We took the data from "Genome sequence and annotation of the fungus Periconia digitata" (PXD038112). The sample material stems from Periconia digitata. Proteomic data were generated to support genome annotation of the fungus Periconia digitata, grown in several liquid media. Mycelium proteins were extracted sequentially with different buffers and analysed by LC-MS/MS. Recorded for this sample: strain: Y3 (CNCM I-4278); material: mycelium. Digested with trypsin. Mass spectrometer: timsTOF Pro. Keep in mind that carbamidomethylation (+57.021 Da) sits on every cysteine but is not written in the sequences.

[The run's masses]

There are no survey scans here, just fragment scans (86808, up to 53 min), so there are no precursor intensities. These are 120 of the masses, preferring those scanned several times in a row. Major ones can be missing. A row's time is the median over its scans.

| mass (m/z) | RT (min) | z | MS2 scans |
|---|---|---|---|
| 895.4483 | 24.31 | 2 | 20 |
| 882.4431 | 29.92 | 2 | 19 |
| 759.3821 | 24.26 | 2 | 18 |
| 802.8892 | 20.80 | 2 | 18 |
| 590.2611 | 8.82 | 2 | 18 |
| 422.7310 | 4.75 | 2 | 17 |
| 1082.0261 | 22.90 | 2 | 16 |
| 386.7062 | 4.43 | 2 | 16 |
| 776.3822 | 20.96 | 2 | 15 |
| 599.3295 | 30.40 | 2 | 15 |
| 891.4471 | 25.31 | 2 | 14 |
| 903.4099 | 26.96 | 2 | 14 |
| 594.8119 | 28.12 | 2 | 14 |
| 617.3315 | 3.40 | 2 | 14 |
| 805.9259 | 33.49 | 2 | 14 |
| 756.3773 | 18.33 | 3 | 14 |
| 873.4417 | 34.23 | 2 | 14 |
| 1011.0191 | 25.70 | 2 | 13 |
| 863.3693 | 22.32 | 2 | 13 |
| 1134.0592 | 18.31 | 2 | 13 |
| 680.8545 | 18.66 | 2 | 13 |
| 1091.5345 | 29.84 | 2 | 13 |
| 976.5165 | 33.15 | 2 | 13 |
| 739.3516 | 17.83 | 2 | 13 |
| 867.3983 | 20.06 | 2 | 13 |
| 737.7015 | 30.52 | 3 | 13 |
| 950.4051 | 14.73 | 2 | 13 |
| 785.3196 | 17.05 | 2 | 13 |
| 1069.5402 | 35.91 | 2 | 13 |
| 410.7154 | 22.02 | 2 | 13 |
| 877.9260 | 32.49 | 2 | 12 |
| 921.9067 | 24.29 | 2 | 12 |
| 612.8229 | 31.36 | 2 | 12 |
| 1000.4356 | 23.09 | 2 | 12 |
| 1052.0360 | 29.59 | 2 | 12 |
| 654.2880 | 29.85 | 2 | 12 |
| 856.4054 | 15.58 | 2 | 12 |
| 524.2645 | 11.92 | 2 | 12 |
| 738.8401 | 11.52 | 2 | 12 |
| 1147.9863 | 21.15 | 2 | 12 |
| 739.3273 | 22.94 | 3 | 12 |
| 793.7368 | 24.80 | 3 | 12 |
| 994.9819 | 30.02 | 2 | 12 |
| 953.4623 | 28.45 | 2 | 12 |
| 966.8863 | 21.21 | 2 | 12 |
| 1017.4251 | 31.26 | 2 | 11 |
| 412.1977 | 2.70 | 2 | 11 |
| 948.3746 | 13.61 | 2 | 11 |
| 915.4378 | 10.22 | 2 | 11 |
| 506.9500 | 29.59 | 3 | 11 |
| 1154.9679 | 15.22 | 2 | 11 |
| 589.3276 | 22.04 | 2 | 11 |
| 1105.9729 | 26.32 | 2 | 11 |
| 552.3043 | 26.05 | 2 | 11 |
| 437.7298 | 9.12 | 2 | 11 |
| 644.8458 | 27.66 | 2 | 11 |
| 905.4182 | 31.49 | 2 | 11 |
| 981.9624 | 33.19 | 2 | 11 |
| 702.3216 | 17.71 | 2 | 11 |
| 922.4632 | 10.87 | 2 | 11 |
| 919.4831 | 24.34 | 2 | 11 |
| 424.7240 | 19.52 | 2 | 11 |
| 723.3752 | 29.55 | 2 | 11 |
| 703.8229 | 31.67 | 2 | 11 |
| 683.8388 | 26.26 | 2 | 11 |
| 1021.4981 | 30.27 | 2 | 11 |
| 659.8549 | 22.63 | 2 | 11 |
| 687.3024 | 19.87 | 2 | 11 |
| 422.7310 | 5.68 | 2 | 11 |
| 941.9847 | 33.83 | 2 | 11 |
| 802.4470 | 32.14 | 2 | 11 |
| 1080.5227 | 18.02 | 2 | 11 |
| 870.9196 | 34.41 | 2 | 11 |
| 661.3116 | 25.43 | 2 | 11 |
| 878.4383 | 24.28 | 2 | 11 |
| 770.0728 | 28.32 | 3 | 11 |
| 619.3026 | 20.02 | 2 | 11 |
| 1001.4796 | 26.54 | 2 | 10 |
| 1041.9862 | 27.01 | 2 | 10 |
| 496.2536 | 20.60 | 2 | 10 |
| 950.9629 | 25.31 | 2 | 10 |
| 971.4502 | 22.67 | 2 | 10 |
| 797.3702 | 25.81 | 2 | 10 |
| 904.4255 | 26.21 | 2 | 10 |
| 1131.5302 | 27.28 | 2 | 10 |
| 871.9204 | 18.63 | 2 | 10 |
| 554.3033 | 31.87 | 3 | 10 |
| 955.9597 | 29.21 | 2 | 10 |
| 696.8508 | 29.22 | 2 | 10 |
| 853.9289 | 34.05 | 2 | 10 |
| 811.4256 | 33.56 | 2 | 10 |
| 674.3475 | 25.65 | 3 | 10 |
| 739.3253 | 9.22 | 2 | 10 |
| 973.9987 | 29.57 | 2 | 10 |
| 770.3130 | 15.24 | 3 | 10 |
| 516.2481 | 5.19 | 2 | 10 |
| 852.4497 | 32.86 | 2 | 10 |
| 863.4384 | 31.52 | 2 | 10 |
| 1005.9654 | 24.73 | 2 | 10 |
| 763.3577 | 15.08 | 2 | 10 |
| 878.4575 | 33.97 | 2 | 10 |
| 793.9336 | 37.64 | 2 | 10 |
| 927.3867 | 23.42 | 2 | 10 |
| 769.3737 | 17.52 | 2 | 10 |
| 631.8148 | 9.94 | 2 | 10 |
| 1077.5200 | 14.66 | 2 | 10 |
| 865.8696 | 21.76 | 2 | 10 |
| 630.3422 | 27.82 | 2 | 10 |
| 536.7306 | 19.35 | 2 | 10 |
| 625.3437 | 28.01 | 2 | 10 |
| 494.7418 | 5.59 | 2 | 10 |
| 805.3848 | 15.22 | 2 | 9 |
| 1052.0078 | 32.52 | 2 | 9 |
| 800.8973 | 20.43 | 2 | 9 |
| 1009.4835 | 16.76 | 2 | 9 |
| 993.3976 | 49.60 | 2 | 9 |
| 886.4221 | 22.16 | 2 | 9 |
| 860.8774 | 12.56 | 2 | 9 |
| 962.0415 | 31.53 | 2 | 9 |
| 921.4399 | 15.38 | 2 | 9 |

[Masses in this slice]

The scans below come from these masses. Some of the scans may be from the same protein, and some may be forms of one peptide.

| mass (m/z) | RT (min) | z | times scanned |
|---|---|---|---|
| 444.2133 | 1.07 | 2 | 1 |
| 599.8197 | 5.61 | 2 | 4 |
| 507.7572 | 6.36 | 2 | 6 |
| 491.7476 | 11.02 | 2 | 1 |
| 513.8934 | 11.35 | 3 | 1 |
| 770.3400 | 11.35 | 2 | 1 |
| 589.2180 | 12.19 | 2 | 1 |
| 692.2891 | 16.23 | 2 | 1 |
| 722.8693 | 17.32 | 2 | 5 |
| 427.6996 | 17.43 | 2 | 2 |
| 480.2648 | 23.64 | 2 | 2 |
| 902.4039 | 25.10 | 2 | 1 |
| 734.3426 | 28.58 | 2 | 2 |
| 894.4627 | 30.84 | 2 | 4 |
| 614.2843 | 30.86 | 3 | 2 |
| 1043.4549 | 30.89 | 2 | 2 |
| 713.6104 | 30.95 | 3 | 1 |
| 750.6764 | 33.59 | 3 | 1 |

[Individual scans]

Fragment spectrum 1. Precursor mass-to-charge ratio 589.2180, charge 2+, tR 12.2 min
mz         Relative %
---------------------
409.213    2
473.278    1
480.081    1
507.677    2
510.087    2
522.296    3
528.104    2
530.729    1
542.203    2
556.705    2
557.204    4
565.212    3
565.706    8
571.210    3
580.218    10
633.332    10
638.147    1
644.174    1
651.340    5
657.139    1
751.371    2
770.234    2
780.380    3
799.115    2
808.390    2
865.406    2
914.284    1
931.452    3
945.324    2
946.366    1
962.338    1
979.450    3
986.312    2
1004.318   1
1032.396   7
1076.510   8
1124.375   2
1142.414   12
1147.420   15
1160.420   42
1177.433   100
Fragment ions:
mz,ion
409.213,y3 +YAR
522.296,y4 +L
651.340,y5 +E
780.380,y6 +E
962.338,y7 +E(+52.91)
633.332,y5-H2O
945.324,y7-NH3
580.218,parent-H2O^2
Plausible peptides:
1. QSEEELYAR with an iron(III) ion in place of three protons (+52.911 Da) (unlocalised) | 40%
Protein: Septin-type G domain-containing protein (PDIGIT_LOCUS218, A0A9W4TZ78), if the peptide is right

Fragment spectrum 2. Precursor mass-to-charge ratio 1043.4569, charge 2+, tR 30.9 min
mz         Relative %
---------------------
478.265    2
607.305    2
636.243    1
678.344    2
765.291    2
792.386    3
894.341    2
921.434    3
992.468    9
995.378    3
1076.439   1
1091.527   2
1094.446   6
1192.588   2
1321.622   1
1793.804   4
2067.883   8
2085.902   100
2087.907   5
Fragment ions:
mz,ion
478.265,y4
607.305,y5 +E
678.344,y6 +A
792.386,y7 +N
921.434,y8 +E
992.468,y9 +A
1091.527,y10 +V
1192.588,y11 +T
1321.622,y12 +E
1793.804,y16
636.243,b5
765.291,b6 +E
894.341,b7 +E
995.378,b8 +T
1094.446,b9 +V
1076.439,b9-H2O
2085.902,parent
Plausible peptides:
1. YELDDEETVAENAEIMSK | 99%
Protein: Septin-type G domain-containing protein (PDIGIT_LOCUS218, A0A9W4TZ78)

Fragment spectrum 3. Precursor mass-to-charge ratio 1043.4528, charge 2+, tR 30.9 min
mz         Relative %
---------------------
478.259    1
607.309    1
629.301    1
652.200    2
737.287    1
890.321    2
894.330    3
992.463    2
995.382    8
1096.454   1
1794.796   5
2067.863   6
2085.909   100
The same precursor as scan 2 and at about the same time. Shared peaks include that scan's b7, b8, y5 and y9.
Fragment ions:
mz,ion
607.309,y5
992.463,y9
894.330,b7
995.382,b8 +T
2085.909,parent
Plausible peptides:
1. YELDDEETVAENAEIMSK | 60%
Protein: Septin-type G domain-containing protein (PDIGIT_LOCUS218, A0A9W4TZ78), if the peptide is right

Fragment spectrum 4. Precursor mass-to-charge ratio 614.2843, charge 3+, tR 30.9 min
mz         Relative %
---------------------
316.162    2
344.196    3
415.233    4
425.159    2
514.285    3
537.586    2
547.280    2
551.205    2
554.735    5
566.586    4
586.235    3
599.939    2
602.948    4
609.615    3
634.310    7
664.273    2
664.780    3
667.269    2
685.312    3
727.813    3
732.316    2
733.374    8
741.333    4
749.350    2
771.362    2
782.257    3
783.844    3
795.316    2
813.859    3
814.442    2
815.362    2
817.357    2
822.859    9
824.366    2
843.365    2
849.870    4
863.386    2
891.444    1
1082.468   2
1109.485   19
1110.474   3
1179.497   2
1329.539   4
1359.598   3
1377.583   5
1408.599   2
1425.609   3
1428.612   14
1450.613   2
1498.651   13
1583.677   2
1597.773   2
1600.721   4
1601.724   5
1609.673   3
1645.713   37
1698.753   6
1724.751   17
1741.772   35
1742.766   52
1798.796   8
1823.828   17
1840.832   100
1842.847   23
Fragment ions:
mz,ion
547.280,y5
634.310,y6 +S
733.374,y7 +V
586.235,y11^2
664.273,y13^2 +VG
822.859,y16^2 +FAV
1741.772,y17 +P
344.196,b3 +VPF
415.233,b4 +A
1408.599,y14-H2O
813.859,y16-H2O^2
1724.751,y17-NH3
1377.583,b14-H2O
1840.832,parent
316.162,internal PFA
1742.766,y17 13C
Plausible peptides:
1. VPFAVVGANAEVSTVDGR with an iron(III) ion in place of three protons (+52.911 Da); the site is not settled | 90%
Protein: Septin-type G domain-containing protein (PDIGIT_LOCUS218, A0A9W4TZ78)

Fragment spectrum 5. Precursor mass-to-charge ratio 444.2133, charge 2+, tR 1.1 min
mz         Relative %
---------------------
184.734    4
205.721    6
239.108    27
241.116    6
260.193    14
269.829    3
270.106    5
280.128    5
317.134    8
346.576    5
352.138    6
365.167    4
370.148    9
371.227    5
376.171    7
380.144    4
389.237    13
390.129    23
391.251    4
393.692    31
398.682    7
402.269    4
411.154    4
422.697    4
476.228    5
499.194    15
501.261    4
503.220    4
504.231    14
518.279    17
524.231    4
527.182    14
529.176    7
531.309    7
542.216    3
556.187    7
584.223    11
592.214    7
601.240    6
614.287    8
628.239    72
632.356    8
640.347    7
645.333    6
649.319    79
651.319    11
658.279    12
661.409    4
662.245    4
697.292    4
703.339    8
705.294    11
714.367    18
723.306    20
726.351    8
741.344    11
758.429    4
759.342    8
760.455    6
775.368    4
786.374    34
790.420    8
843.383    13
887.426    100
Fragment ions:
mz,ion
260.193,y2 +LK
389.237,y3 +E
518.279,y4 +E
649.319,y5 +M
786.374,y6 +H
393.692,y6^2
370.148,b3 +THM
499.194,b4 +E
628.239,b5 +E
371.227,y3-H2O
352.138,b3-H2O
723.306,b6-H2O
887.426,parent
390.129,internal MEE
Plausible peptides:
1. THMEELK | 99%
Protein: Septin-type G domain-containing protein (PDIGIT_LOCUS218, A0A9W4TZ78)

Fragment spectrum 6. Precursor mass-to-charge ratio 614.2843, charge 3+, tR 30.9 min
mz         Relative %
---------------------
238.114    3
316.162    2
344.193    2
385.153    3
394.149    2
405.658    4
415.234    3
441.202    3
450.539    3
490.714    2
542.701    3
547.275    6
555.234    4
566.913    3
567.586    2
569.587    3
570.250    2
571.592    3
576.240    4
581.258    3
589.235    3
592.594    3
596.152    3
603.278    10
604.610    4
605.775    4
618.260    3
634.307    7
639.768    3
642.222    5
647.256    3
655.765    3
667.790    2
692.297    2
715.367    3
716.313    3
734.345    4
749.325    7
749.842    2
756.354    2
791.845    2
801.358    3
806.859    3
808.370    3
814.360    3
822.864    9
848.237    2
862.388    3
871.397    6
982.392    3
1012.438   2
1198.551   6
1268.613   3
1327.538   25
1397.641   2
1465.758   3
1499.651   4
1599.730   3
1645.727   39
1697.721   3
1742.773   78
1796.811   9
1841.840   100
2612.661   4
Fragment ions:
mz,ion
547.275,y5
634.307,y6 +S
1327.538,y13
749.325,y15^2 +AV
822.864,y16^2 +F
871.397,y17^2 +P
581.258,y17^3
344.193,b3 +VPF
415.234,b4 +A
715.367,y7-H2O
655.765,y13-NH3^2
814.360,y16-NH3^2
862.388,y17-H2O^2
Plausible peptides:
1. VPFAVVGANAEVSTVDGR with an iron(III) ion in place of three protons (+52.911 Da) (unlocalised) | 40%
Protein: Septin-type G domain-containing protein (PDIGIT_LOCUS218, A0A9W4TZ78), if the peptide is right

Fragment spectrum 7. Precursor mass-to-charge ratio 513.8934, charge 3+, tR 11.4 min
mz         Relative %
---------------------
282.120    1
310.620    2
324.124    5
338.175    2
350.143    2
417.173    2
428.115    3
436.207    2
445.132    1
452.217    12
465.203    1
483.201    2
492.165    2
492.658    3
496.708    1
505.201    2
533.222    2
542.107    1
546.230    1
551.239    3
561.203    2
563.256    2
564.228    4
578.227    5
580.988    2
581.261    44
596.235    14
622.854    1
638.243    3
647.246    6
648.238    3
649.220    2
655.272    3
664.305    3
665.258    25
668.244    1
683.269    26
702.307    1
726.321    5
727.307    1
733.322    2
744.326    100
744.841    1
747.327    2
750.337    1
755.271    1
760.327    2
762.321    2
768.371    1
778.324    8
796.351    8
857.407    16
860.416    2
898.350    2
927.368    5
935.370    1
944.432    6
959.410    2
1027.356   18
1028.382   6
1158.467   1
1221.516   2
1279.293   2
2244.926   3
Fragment ions:
mz,ion
338.175,y2 +YR
452.217,y3 +N
581.261,y4 +E
744.326,y5 +Y
857.407,y6 +L
944.432,y7 +S
596.235,b5
683.269,b6 +S
796.351,b7 +L
959.410,b8 +Y
563.256,y4-H2O
564.228,y4-NH3
726.321,y5-H2O
727.307,y5-NH3
350.143,b3-H2O
578.227,b5-H2O
665.258,b6-H2O
655.272,a6
Plausible peptides:
1. EHTNNSLYENYR | 90%
Protein: Septin-type G domain-containing protein (PDIGIT_LOCUS218, A0A9W4TZ78)

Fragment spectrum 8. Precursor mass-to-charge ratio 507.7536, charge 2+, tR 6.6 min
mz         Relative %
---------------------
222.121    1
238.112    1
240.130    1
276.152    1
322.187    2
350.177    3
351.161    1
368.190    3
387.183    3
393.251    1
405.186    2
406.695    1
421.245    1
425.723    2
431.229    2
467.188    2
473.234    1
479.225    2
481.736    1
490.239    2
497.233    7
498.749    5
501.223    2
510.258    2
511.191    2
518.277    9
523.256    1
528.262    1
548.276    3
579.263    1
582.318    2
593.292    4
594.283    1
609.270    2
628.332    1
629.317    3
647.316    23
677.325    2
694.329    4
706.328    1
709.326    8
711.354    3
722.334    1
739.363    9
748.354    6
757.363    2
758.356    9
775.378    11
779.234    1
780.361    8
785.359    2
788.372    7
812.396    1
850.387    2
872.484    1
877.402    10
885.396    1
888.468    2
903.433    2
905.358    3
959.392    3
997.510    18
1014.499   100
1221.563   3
Fragment ions:
mz,ion
276.152,y2 +EK
518.277,y4 +LE
647.316,y5 +E
775.378,y6 +Q
240.130,b2 +(-17.03)-QK
368.190,b3 +Q
497.233,b4 +E
739.363,b6 +LE
387.183,y3-H2O
629.317,y5-H2O
757.363,y6-H2O
758.356,y6-NH3
222.121,b2-H2O
350.177,b3-H2O
351.161,b3-NH3
479.225,b4-H2O
593.292,b5-NH3
722.334,b6-NH3
850.387,b7-H2O
498.749,parent-H2O^2
1014.499,parent
Plausible peptides:
1. (-17.03)-QKQELEEK | 99%
Protein: Septin-type G domain-containing protein (PDIGIT_LOCUS218, A0A9W4TZ78)

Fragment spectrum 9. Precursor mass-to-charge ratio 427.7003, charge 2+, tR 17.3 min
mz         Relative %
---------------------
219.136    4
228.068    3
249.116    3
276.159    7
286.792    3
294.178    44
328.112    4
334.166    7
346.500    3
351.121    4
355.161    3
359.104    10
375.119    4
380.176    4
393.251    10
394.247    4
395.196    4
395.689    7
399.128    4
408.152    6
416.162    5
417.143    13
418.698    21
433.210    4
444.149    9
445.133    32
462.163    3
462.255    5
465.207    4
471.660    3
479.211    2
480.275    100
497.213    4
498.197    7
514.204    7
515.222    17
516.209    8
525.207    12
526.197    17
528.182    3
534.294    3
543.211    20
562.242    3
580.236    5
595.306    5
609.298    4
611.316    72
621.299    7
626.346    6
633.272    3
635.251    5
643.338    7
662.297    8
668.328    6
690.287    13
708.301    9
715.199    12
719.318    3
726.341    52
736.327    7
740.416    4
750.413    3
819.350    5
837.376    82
Fragment ions:
mz,ion
294.178,y2 +FK
393.251,y3 +V
480.275,y4 +S
611.316,y5 +M
726.341,y6 +D
462.163,b4
708.301,b6 +VF
355.161,y6-NH3^2
444.149,b4-H2O
445.133,b4-NH3
543.211,b5-H2O
690.287,b6-H2O
418.698,parent-H2O^2
Plausible peptides:
1. QDMSVFK | 99%
Protein: Septin-type G domain-containing protein (PDIGIT_LOCUS218, A0A9W4TZ78)

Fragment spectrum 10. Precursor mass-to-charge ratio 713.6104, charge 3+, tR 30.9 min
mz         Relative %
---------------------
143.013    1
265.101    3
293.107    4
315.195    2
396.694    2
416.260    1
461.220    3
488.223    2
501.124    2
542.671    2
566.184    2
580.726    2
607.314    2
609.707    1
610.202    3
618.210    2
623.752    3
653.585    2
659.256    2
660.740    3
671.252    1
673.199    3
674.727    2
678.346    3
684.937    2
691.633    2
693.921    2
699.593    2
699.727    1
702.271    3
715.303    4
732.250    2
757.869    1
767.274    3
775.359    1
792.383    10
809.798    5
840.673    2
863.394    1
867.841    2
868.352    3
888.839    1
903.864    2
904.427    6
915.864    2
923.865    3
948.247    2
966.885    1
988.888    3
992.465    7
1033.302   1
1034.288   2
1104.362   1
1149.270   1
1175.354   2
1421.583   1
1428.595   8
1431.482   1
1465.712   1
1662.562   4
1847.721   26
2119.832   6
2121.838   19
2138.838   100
Fragment ions:
mz,ion
607.314,y5
678.346,y6 +A
792.383,y7 +N
396.694,y7^2
461.220,y8^2 +E
992.465,y9 +A
809.798,y14^2
923.865,y16^2 +LD
659.256,y17^3 +E
293.107,b2 +YE
775.359,y7-NH3
488.223,y9-NH3^2
Plausible peptides:
1. YELDDEETVAENAEIMSK with an iron(III) ion in place of three protons (+52.911 Da); the site is not settled | 40%
Protein: Septin-type G domain-containing protein (PDIGIT_LOCUS218, A0A9W4TZ78), if the peptide is right

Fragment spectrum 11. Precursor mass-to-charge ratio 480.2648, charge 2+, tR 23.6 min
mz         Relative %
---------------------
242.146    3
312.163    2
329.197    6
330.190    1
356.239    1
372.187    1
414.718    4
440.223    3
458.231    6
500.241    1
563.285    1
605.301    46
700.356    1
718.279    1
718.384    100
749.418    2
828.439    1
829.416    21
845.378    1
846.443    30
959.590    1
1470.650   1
Fragment ions:
mz,ion
329.197,y3 +GPR
458.231,y4 +E
605.301,y5 +F
718.384,y6 +I
846.443,y7 +Q
242.146,b2 +IQ
312.163,y3-NH3
440.223,y4-H2O
828.439,y7-H2O
829.416,y7-NH3
414.718,y7-H2O^2
Plausible peptides:
1. IQIFEGPR | 99%
Protein: Septin-type G domain-containing protein (PDIGIT_LOCUS218, A0A9W4TZ78)

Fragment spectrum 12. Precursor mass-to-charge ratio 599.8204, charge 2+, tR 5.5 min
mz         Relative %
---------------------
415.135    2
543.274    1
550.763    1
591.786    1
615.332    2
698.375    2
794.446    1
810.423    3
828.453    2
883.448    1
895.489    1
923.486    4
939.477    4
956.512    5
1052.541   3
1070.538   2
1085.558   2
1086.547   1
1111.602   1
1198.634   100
Fragment ions:
mz,ion
615.332,y5
828.453,y7 +GR
956.512,y8 +Q
1085.558,y9 +E
543.274,y9^2
794.446,b7
923.486,b8 +E
1052.541,b9 +E
939.477,y8-NH3
895.489,a8
1198.634,parent
Plausible peptides:
1. IEQGRPLEEK | 99%
Protein: Septin-type G domain-containing protein (PDIGIT_LOCUS218, A0A9W4TZ78)

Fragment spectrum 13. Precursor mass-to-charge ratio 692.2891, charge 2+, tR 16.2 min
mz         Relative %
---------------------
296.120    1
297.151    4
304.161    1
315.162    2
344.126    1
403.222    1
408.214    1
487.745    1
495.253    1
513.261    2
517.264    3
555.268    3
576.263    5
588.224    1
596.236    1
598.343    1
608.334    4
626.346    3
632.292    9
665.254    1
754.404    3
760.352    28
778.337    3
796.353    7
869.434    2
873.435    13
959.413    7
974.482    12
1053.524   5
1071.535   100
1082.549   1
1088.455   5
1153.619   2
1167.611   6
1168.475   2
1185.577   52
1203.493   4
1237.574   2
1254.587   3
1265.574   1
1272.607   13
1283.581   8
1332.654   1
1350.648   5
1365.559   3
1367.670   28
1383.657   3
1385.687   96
Relative to scan 7, this peptide measures about 156.09 Da lighter. The peaks in common include scan 7's b5, b7 and b8. Moved by the same mass: that scan's y3 to 296.120 (y2 here), y5 to 588.224 (y4 here).
Fragment ions:
mz,ion
296.120,y2 +NY
588.224,y4 +YE
596.236,b5
796.353,b7 +SL
959.413,b8 +Y
1088.455,b9 +E
665.254,b6-H2O
778.337,b7-H2O
Plausible peptides:
1. EHTNNSLYENY | 80%
Protein: Septin-type G domain-containing protein (PDIGIT_LOCUS218, A0A9W4TZ78), if the peptide is right

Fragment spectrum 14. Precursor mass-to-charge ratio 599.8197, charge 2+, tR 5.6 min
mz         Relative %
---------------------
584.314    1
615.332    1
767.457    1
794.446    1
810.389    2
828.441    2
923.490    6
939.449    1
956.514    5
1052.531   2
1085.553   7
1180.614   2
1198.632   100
Same precursor as scan 12 and at about the same time. The peaks in common include scan 12's b7, b8, b9, y5, y8 and y9.
Fragment ions:
mz,ion
615.332,y5
956.514,y8 +QGR
1085.553,y9 +E
584.314,b5
794.446,b7 +PL
923.490,b8 +E
1052.531,b9 +E
1198.632,parent
Plausible peptides:
1. IEQGRPLEEK | 99%
Protein: Septin-type G domain-containing protein (PDIGIT_LOCUS218, A0A9W4TZ78)

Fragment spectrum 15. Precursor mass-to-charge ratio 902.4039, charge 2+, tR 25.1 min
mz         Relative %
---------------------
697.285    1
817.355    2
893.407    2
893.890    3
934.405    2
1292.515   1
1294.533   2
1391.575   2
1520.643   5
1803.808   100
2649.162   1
Fragment ions:
mz,ion
934.405,y7
1292.515,y10 +DNE
1391.575,y11 +V
1520.643,y12 +E
817.355,y13^2 +I
697.285,b12-H2O^2
893.407,parent-H2O^2
893.890,parent-NH3^2
1803.808,parent
Plausible peptides:
1. GIIEVDNEEHCDFVK | 90%
Protein: Septin-type G domain-containing protein (PDIGIT_LOCUS218, A0A9W4TZ78)

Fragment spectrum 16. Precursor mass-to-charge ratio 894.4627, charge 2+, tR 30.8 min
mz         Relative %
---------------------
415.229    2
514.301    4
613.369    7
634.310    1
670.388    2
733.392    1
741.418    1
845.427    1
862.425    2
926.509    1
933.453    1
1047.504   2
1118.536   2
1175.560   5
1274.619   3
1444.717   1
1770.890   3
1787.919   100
Fragment ions:
mz,ion
634.310,y6
733.392,y7 +V
862.425,y8 +E
933.453,y9 +A
1047.504,y10 +N
1118.536,y11 +A
1175.560,y12 +G
1274.619,y13 +V
1444.717,y15 +AV
415.229,b4
514.301,b5 +V
613.369,b6 +V
670.388,b7 +G
741.418,b8 +A
926.509,b10 +NA
1787.919,parent
Plausible peptides:
1. VPFAVVGANAEVSTVDGR | 99%
Protein: Septin-type G domain-containing protein (PDIGIT_LOCUS218, A0A9W4TZ78)

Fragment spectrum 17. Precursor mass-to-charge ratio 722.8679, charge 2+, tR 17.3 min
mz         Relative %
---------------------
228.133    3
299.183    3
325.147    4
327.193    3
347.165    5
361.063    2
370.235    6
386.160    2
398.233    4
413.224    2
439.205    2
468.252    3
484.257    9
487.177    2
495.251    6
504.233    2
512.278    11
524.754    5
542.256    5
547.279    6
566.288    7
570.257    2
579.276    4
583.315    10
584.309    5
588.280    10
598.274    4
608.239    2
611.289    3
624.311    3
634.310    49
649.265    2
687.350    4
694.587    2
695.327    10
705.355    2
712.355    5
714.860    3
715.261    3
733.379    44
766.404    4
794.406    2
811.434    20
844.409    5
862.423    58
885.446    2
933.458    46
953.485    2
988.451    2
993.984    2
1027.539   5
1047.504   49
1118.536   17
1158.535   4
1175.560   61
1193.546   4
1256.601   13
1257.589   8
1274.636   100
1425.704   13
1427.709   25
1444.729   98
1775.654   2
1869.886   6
Against scan 16, this peptide measures about 343.19 Da lighter. The peaks in common include scan 16's y6, y7, y8, y9, y10, y11, y12 and y13. Shifted by that mass: scan 16's b8 to 398.233 (b5 here), b10 to 583.315 (b7 here).
Fragment ions:
mz,ion
347.165,y3 +DGR
547.279,y5 +TV
634.310,y6 +S
733.379,y7 +V
862.423,y8 +E
933.458,y9 +A
1047.504,y10 +N
1118.536,y11 +A
1175.560,y12 +G
588.280,y12^2
1274.636,y13 +V
687.350,y14^2 +V
398.233,b5
512.278,b6 +N
583.315,b7 +A
712.355,b8 +E
811.434,b9 +V
844.409,y8-H2O
1158.535,y12-NH3
579.276,y12-H2O^2
1256.601,y13-H2O
1257.589,y13-NH3
495.251,b6-NH3
566.288,b7-NH3
695.327,b8-NH3
794.406,b9-NH3
1444.729,parent
228.133,internal VGA
Plausible peptides:
1. AVVGANAEVSTVDGR | 99%
Protein: Septin-type G domain-containing protein (PDIGIT_LOCUS218, A0A9W4TZ78)

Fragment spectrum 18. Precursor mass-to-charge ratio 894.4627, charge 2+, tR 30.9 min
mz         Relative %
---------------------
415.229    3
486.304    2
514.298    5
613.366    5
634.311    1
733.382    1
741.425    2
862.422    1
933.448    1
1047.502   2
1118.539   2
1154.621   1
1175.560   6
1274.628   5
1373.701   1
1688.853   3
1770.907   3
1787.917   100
Same precursor as scan 16 and at about the same time. The peaks in common include scan 16's y6, y7, y8, y9, y10, y11, y12 and y13.
Fragment ions:
mz,ion
634.311,y6
733.382,y7 +V
862.422,y8 +E
933.448,y9 +A
1047.502,y10 +N
1118.539,y11 +A
1175.560,y12 +G
1274.628,y13 +V
1373.701,y14 +V
1688.853,y17 +PFA
415.229,b4
514.298,b5 +V
613.366,b6 +V
741.425,b8 +GA
1154.621,b12
486.304,a5
1787.917,parent
Plausible peptides:
1. VPFAVVGANAEVSTVDGR | 99%
Protein: Septin-type G domain-containing protein (PDIGIT_LOCUS218, A0A9W4TZ78)

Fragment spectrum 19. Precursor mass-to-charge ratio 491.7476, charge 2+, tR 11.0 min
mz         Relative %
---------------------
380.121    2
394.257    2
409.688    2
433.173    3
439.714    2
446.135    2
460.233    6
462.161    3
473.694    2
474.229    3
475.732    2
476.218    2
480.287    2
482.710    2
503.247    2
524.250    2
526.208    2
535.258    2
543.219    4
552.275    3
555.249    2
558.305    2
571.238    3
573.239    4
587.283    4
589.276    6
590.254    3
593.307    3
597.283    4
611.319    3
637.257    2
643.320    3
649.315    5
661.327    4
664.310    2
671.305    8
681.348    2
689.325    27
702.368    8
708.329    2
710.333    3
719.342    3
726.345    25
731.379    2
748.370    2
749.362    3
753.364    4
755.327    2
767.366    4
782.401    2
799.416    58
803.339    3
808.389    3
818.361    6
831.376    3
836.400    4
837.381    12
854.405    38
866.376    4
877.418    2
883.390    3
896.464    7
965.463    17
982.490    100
Compared with scan 9, the neutral mass is about 128.09 Da heavier. Shared peaks include scan 9's y5 and y6. Moved by the same mass: scan 9's b4 to 590.254 (b5 here), b6 to 836.400 (b7 here).
Fragment ions:
mz,ion
611.319,y5
726.345,y6 +D
854.405,y7 +Q
590.254,b5
689.325,b6 +V
836.400,b7 +F
593.307,y5-H2O
708.329,y6-H2O
837.381,y7-NH3
573.239,b5-NH3
671.305,b6-H2O
661.327,a6
433.173,internal DMSV
462.161,internal QDMS
Plausible peptides:
1. KQDMSVFK | 98%
Protein: Septin-type G domain-containing protein (PDIGIT_LOCUS218, A0A9W4TZ78)

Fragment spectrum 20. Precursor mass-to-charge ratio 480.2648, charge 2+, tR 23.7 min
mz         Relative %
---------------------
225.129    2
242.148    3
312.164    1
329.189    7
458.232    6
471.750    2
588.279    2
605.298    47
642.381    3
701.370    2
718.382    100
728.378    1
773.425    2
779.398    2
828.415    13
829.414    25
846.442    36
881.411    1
The same precursor as scan 11 and at about the same time. The peaks in common include that scan's b2, y3, y4, y5, y6 and y7.
Fragment ions:
mz,ion
329.189,y3 +GPR
458.232,y4 +E
605.298,y5 +F
718.382,y6 +I
846.442,y7 +Q
242.148,b2 +IQ
312.164,y3-NH3
829.414,y7-NH3
471.750,parent-NH3^2
Plausible peptides:
1. IQIFEGPR | 99%
Protein: Septin-type G domain-containing protein (PDIGIT_LOCUS218, A0A9W4TZ78)

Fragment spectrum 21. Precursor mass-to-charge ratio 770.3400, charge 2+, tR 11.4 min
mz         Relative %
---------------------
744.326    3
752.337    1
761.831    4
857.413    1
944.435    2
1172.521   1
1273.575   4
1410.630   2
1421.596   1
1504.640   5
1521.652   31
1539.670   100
The same neutral mass as scan 7, in a different charge state and at about the same time. The peaks in common include that scan's y5, y6 and y7.
Fragment ions:
mz,ion
744.326,y5
857.413,y6 +L
944.435,y7 +S
1172.521,y9 +NN
1273.575,y10 +T
1410.630,y11 +H
761.831,parent-NH3^2
1539.670,parent
Plausible peptides:
1. EHTNNSLYENYR | 90%
Protein: Septin-type G domain-containing protein (PDIGIT_LOCUS218, A0A9W4TZ78)

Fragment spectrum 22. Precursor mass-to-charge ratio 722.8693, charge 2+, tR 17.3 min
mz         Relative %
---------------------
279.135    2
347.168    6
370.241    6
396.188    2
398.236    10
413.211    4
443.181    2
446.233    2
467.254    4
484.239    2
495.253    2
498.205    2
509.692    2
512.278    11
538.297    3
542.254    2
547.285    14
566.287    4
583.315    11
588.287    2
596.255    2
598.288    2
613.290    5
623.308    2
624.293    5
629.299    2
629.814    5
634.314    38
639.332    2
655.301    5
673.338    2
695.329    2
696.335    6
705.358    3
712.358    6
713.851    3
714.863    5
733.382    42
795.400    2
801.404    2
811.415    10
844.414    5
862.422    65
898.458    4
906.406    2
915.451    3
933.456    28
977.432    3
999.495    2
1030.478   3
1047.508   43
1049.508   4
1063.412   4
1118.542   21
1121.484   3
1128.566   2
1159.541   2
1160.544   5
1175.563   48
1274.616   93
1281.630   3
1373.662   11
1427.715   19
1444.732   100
The same precursor as scan 17 and at about the same time. The peaks in common include that scan's y7, y8, y9, y10, y11, y12, y12^2 and y13.
Fragment ions:
mz,ion
347.168,y3 +DGR
446.233,y4 +V
547.285,y5 +T
634.314,y6 +S
733.382,y7 +V
862.422,y8 +E
933.456,y9 +A
1047.508,y10 +N
1118.542,y11 +A
1175.563,y12 +G
588.287,y12^2
1274.616,y13 +V
398.236,b5
512.278,b6 +N
583.315,b7 +A
712.358,b8 +E
811.415,b9 +V
898.458,b10 +S
999.495,b11 +T
844.414,y8-H2O
915.451,y9-H2O
1030.478,y10-NH3
629.299,y13-NH3^2
495.253,b6-NH3
566.287,b7-NH3
695.329,b8-NH3
370.241,a5
713.851,parent-H2O^2
1444.732,parent
Plausible peptides:
1. AVVGANAEVSTVDGR | 99%
Protein: Septin-type G domain-containing protein (PDIGIT_LOCUS218, A0A9W4TZ78)

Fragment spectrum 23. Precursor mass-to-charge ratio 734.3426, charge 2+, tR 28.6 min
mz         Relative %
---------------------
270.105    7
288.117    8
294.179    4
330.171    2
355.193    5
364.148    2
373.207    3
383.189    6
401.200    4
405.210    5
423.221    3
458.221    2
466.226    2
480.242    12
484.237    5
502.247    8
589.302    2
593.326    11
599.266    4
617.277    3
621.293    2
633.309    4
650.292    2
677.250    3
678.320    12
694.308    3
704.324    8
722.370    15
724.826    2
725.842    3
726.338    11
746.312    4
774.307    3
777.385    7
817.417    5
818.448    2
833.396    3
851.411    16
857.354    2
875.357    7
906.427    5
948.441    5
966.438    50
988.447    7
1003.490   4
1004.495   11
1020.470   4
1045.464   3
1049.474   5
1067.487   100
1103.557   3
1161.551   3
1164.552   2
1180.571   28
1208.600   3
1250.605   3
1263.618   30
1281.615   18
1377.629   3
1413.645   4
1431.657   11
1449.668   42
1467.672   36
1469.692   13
Fragment ions:
mz,ion
294.179,y2 +FK
423.221,y3 +E
480.242,y4 +G
593.326,y5 +I
722.370,y6 +E
851.411,y7 +E
966.438,y8 +D
1067.487,y9 +T
1180.571,y10 +L
1281.615,y11 +T
288.117,b3 +ADT
401.200,b4 +L
502.247,b5 +T
617.277,b6 +D
746.312,b7 +E
875.357,b8 +E
988.447,b9 +I
1045.464,b10 +G
405.210,y3-H2O
833.396,y7-H2O
1049.474,y9-H2O
1263.618,y11-H2O
270.105,b3-H2O
383.189,b4-H2O
484.237,b5-H2O
599.266,b6-H2O
857.354,b8-H2O
373.207,a4
1467.672,parent
Plausible peptides:
1. ADTLTDEEIGEFK | 99%
Protein: Septin-type G domain-containing protein (PDIGIT_LOCUS218, A0A9W4TZ78)

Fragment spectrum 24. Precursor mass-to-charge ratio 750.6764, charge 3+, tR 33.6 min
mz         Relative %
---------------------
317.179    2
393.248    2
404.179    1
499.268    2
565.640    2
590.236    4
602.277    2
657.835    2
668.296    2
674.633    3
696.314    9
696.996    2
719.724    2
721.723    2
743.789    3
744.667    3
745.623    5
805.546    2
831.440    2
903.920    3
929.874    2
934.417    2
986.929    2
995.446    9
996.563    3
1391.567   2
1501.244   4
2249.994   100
Fragment ions:
mz,ion
393.248,y3 +FVK
668.296,y5 +CD
934.417,y7 +EH
1391.567,y11
995.446,y16^2
696.314,y17^3 +P
986.929,y16-NH3^2
744.667,parent-H2O^3
2249.994,parent
Plausible peptides:
1. YPWGIIEVDNEEHCDFVK | 85%
Protein: Septin-type G domain-containing protein (PDIGIT_LOCUS218, A0A9W4TZ78)

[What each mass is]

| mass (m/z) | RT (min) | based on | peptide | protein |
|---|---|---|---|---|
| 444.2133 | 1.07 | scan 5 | THMEELK | Septin-type G domain-containing protein (A0A9W4TZ78) |
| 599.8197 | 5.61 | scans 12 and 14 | IEQGRPLEEK | Septin-type G domain-containing protein (A0A9W4TZ78) |
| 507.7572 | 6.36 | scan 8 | (-17.03)-QKQELEEK | Septin-type G domain-containing protein (A0A9W4TZ78) |
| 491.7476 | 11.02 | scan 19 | KQDMSVFK | Septin-type G domain-containing protein (A0A9W4TZ78) |
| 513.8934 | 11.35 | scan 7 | EHTNNSLYENYR | Septin-type G domain-containing protein (A0A9W4TZ78) |
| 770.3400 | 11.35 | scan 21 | EHTNNSLYENYR | Septin-type G domain-containing protein (A0A9W4TZ78) |
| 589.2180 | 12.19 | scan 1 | QSEEELYAR, carrying an iron(III) ion in place of three protons (+52.911 Da) at an undetermined site (only a guess) | Septin-type G domain-containing protein (A0A9W4TZ78), if the peptide is right |
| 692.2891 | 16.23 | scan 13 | EHTNNSLYENY (uncertain) | Septin-type G domain-containing protein (A0A9W4TZ78), if the peptide is right |
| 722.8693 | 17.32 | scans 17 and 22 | AVVGANAEVSTVDGR | Septin-type G domain-containing protein (A0A9W4TZ78) |
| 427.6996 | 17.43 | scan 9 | QDMSVFK | Septin-type G domain-containing protein (A0A9W4TZ78) |
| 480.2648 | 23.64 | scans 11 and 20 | IQIFEGPR | Septin-type G domain-containing protein (A0A9W4TZ78) |
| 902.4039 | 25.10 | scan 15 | GIIEVDNEEHCDFVK | Septin-type G domain-containing protein (A0A9W4TZ78) |
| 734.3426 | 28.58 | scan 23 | ADTLTDEEIGEFK | Septin-type G domain-containing protein (A0A9W4TZ78) |
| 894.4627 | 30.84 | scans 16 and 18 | VPFAVVGANAEVSTVDGR | Septin-type G domain-containing protein (A0A9W4TZ78) |
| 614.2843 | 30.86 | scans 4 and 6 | VPFAVVGANAEVSTVDGR and an iron(III) ion in place of three protons (+52.911 Da), position not fixed by the fragments | Septin-type G domain-containing protein (A0A9W4TZ78) |
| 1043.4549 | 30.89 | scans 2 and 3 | YELDDEETVAENAEIMSK | Septin-type G domain-containing protein (A0A9W4TZ78) |
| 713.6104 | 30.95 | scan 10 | YELDDEETVAENAEIMSK with an iron(III) ion in place of three protons (+52.911 Da); the site is not settled (only a guess) | Septin-type G domain-containing protein (A0A9W4TZ78), if the peptide is right |
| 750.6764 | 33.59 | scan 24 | YPWGIIEVDNEEHCDFVK | Septin-type G domain-containing protein (A0A9W4TZ78) |

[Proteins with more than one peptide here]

- Scans 2, 4, 5, 7, 8, 9, 11, 12, 14, 15, 16, 17, 18, 19, 20, 21, 22, 23 and 24: 13 peptides of Septin-type G domain-containing protein (PDIGIT_LOCUS218, A0A9W4TZ78). These scans cover residues 211-223, 235-278, 285-302, 310-328, 338-345, 407-414 and 418-427 of its 436 residues. Scans 1, 3, 6, 10 and 13 may belong here too.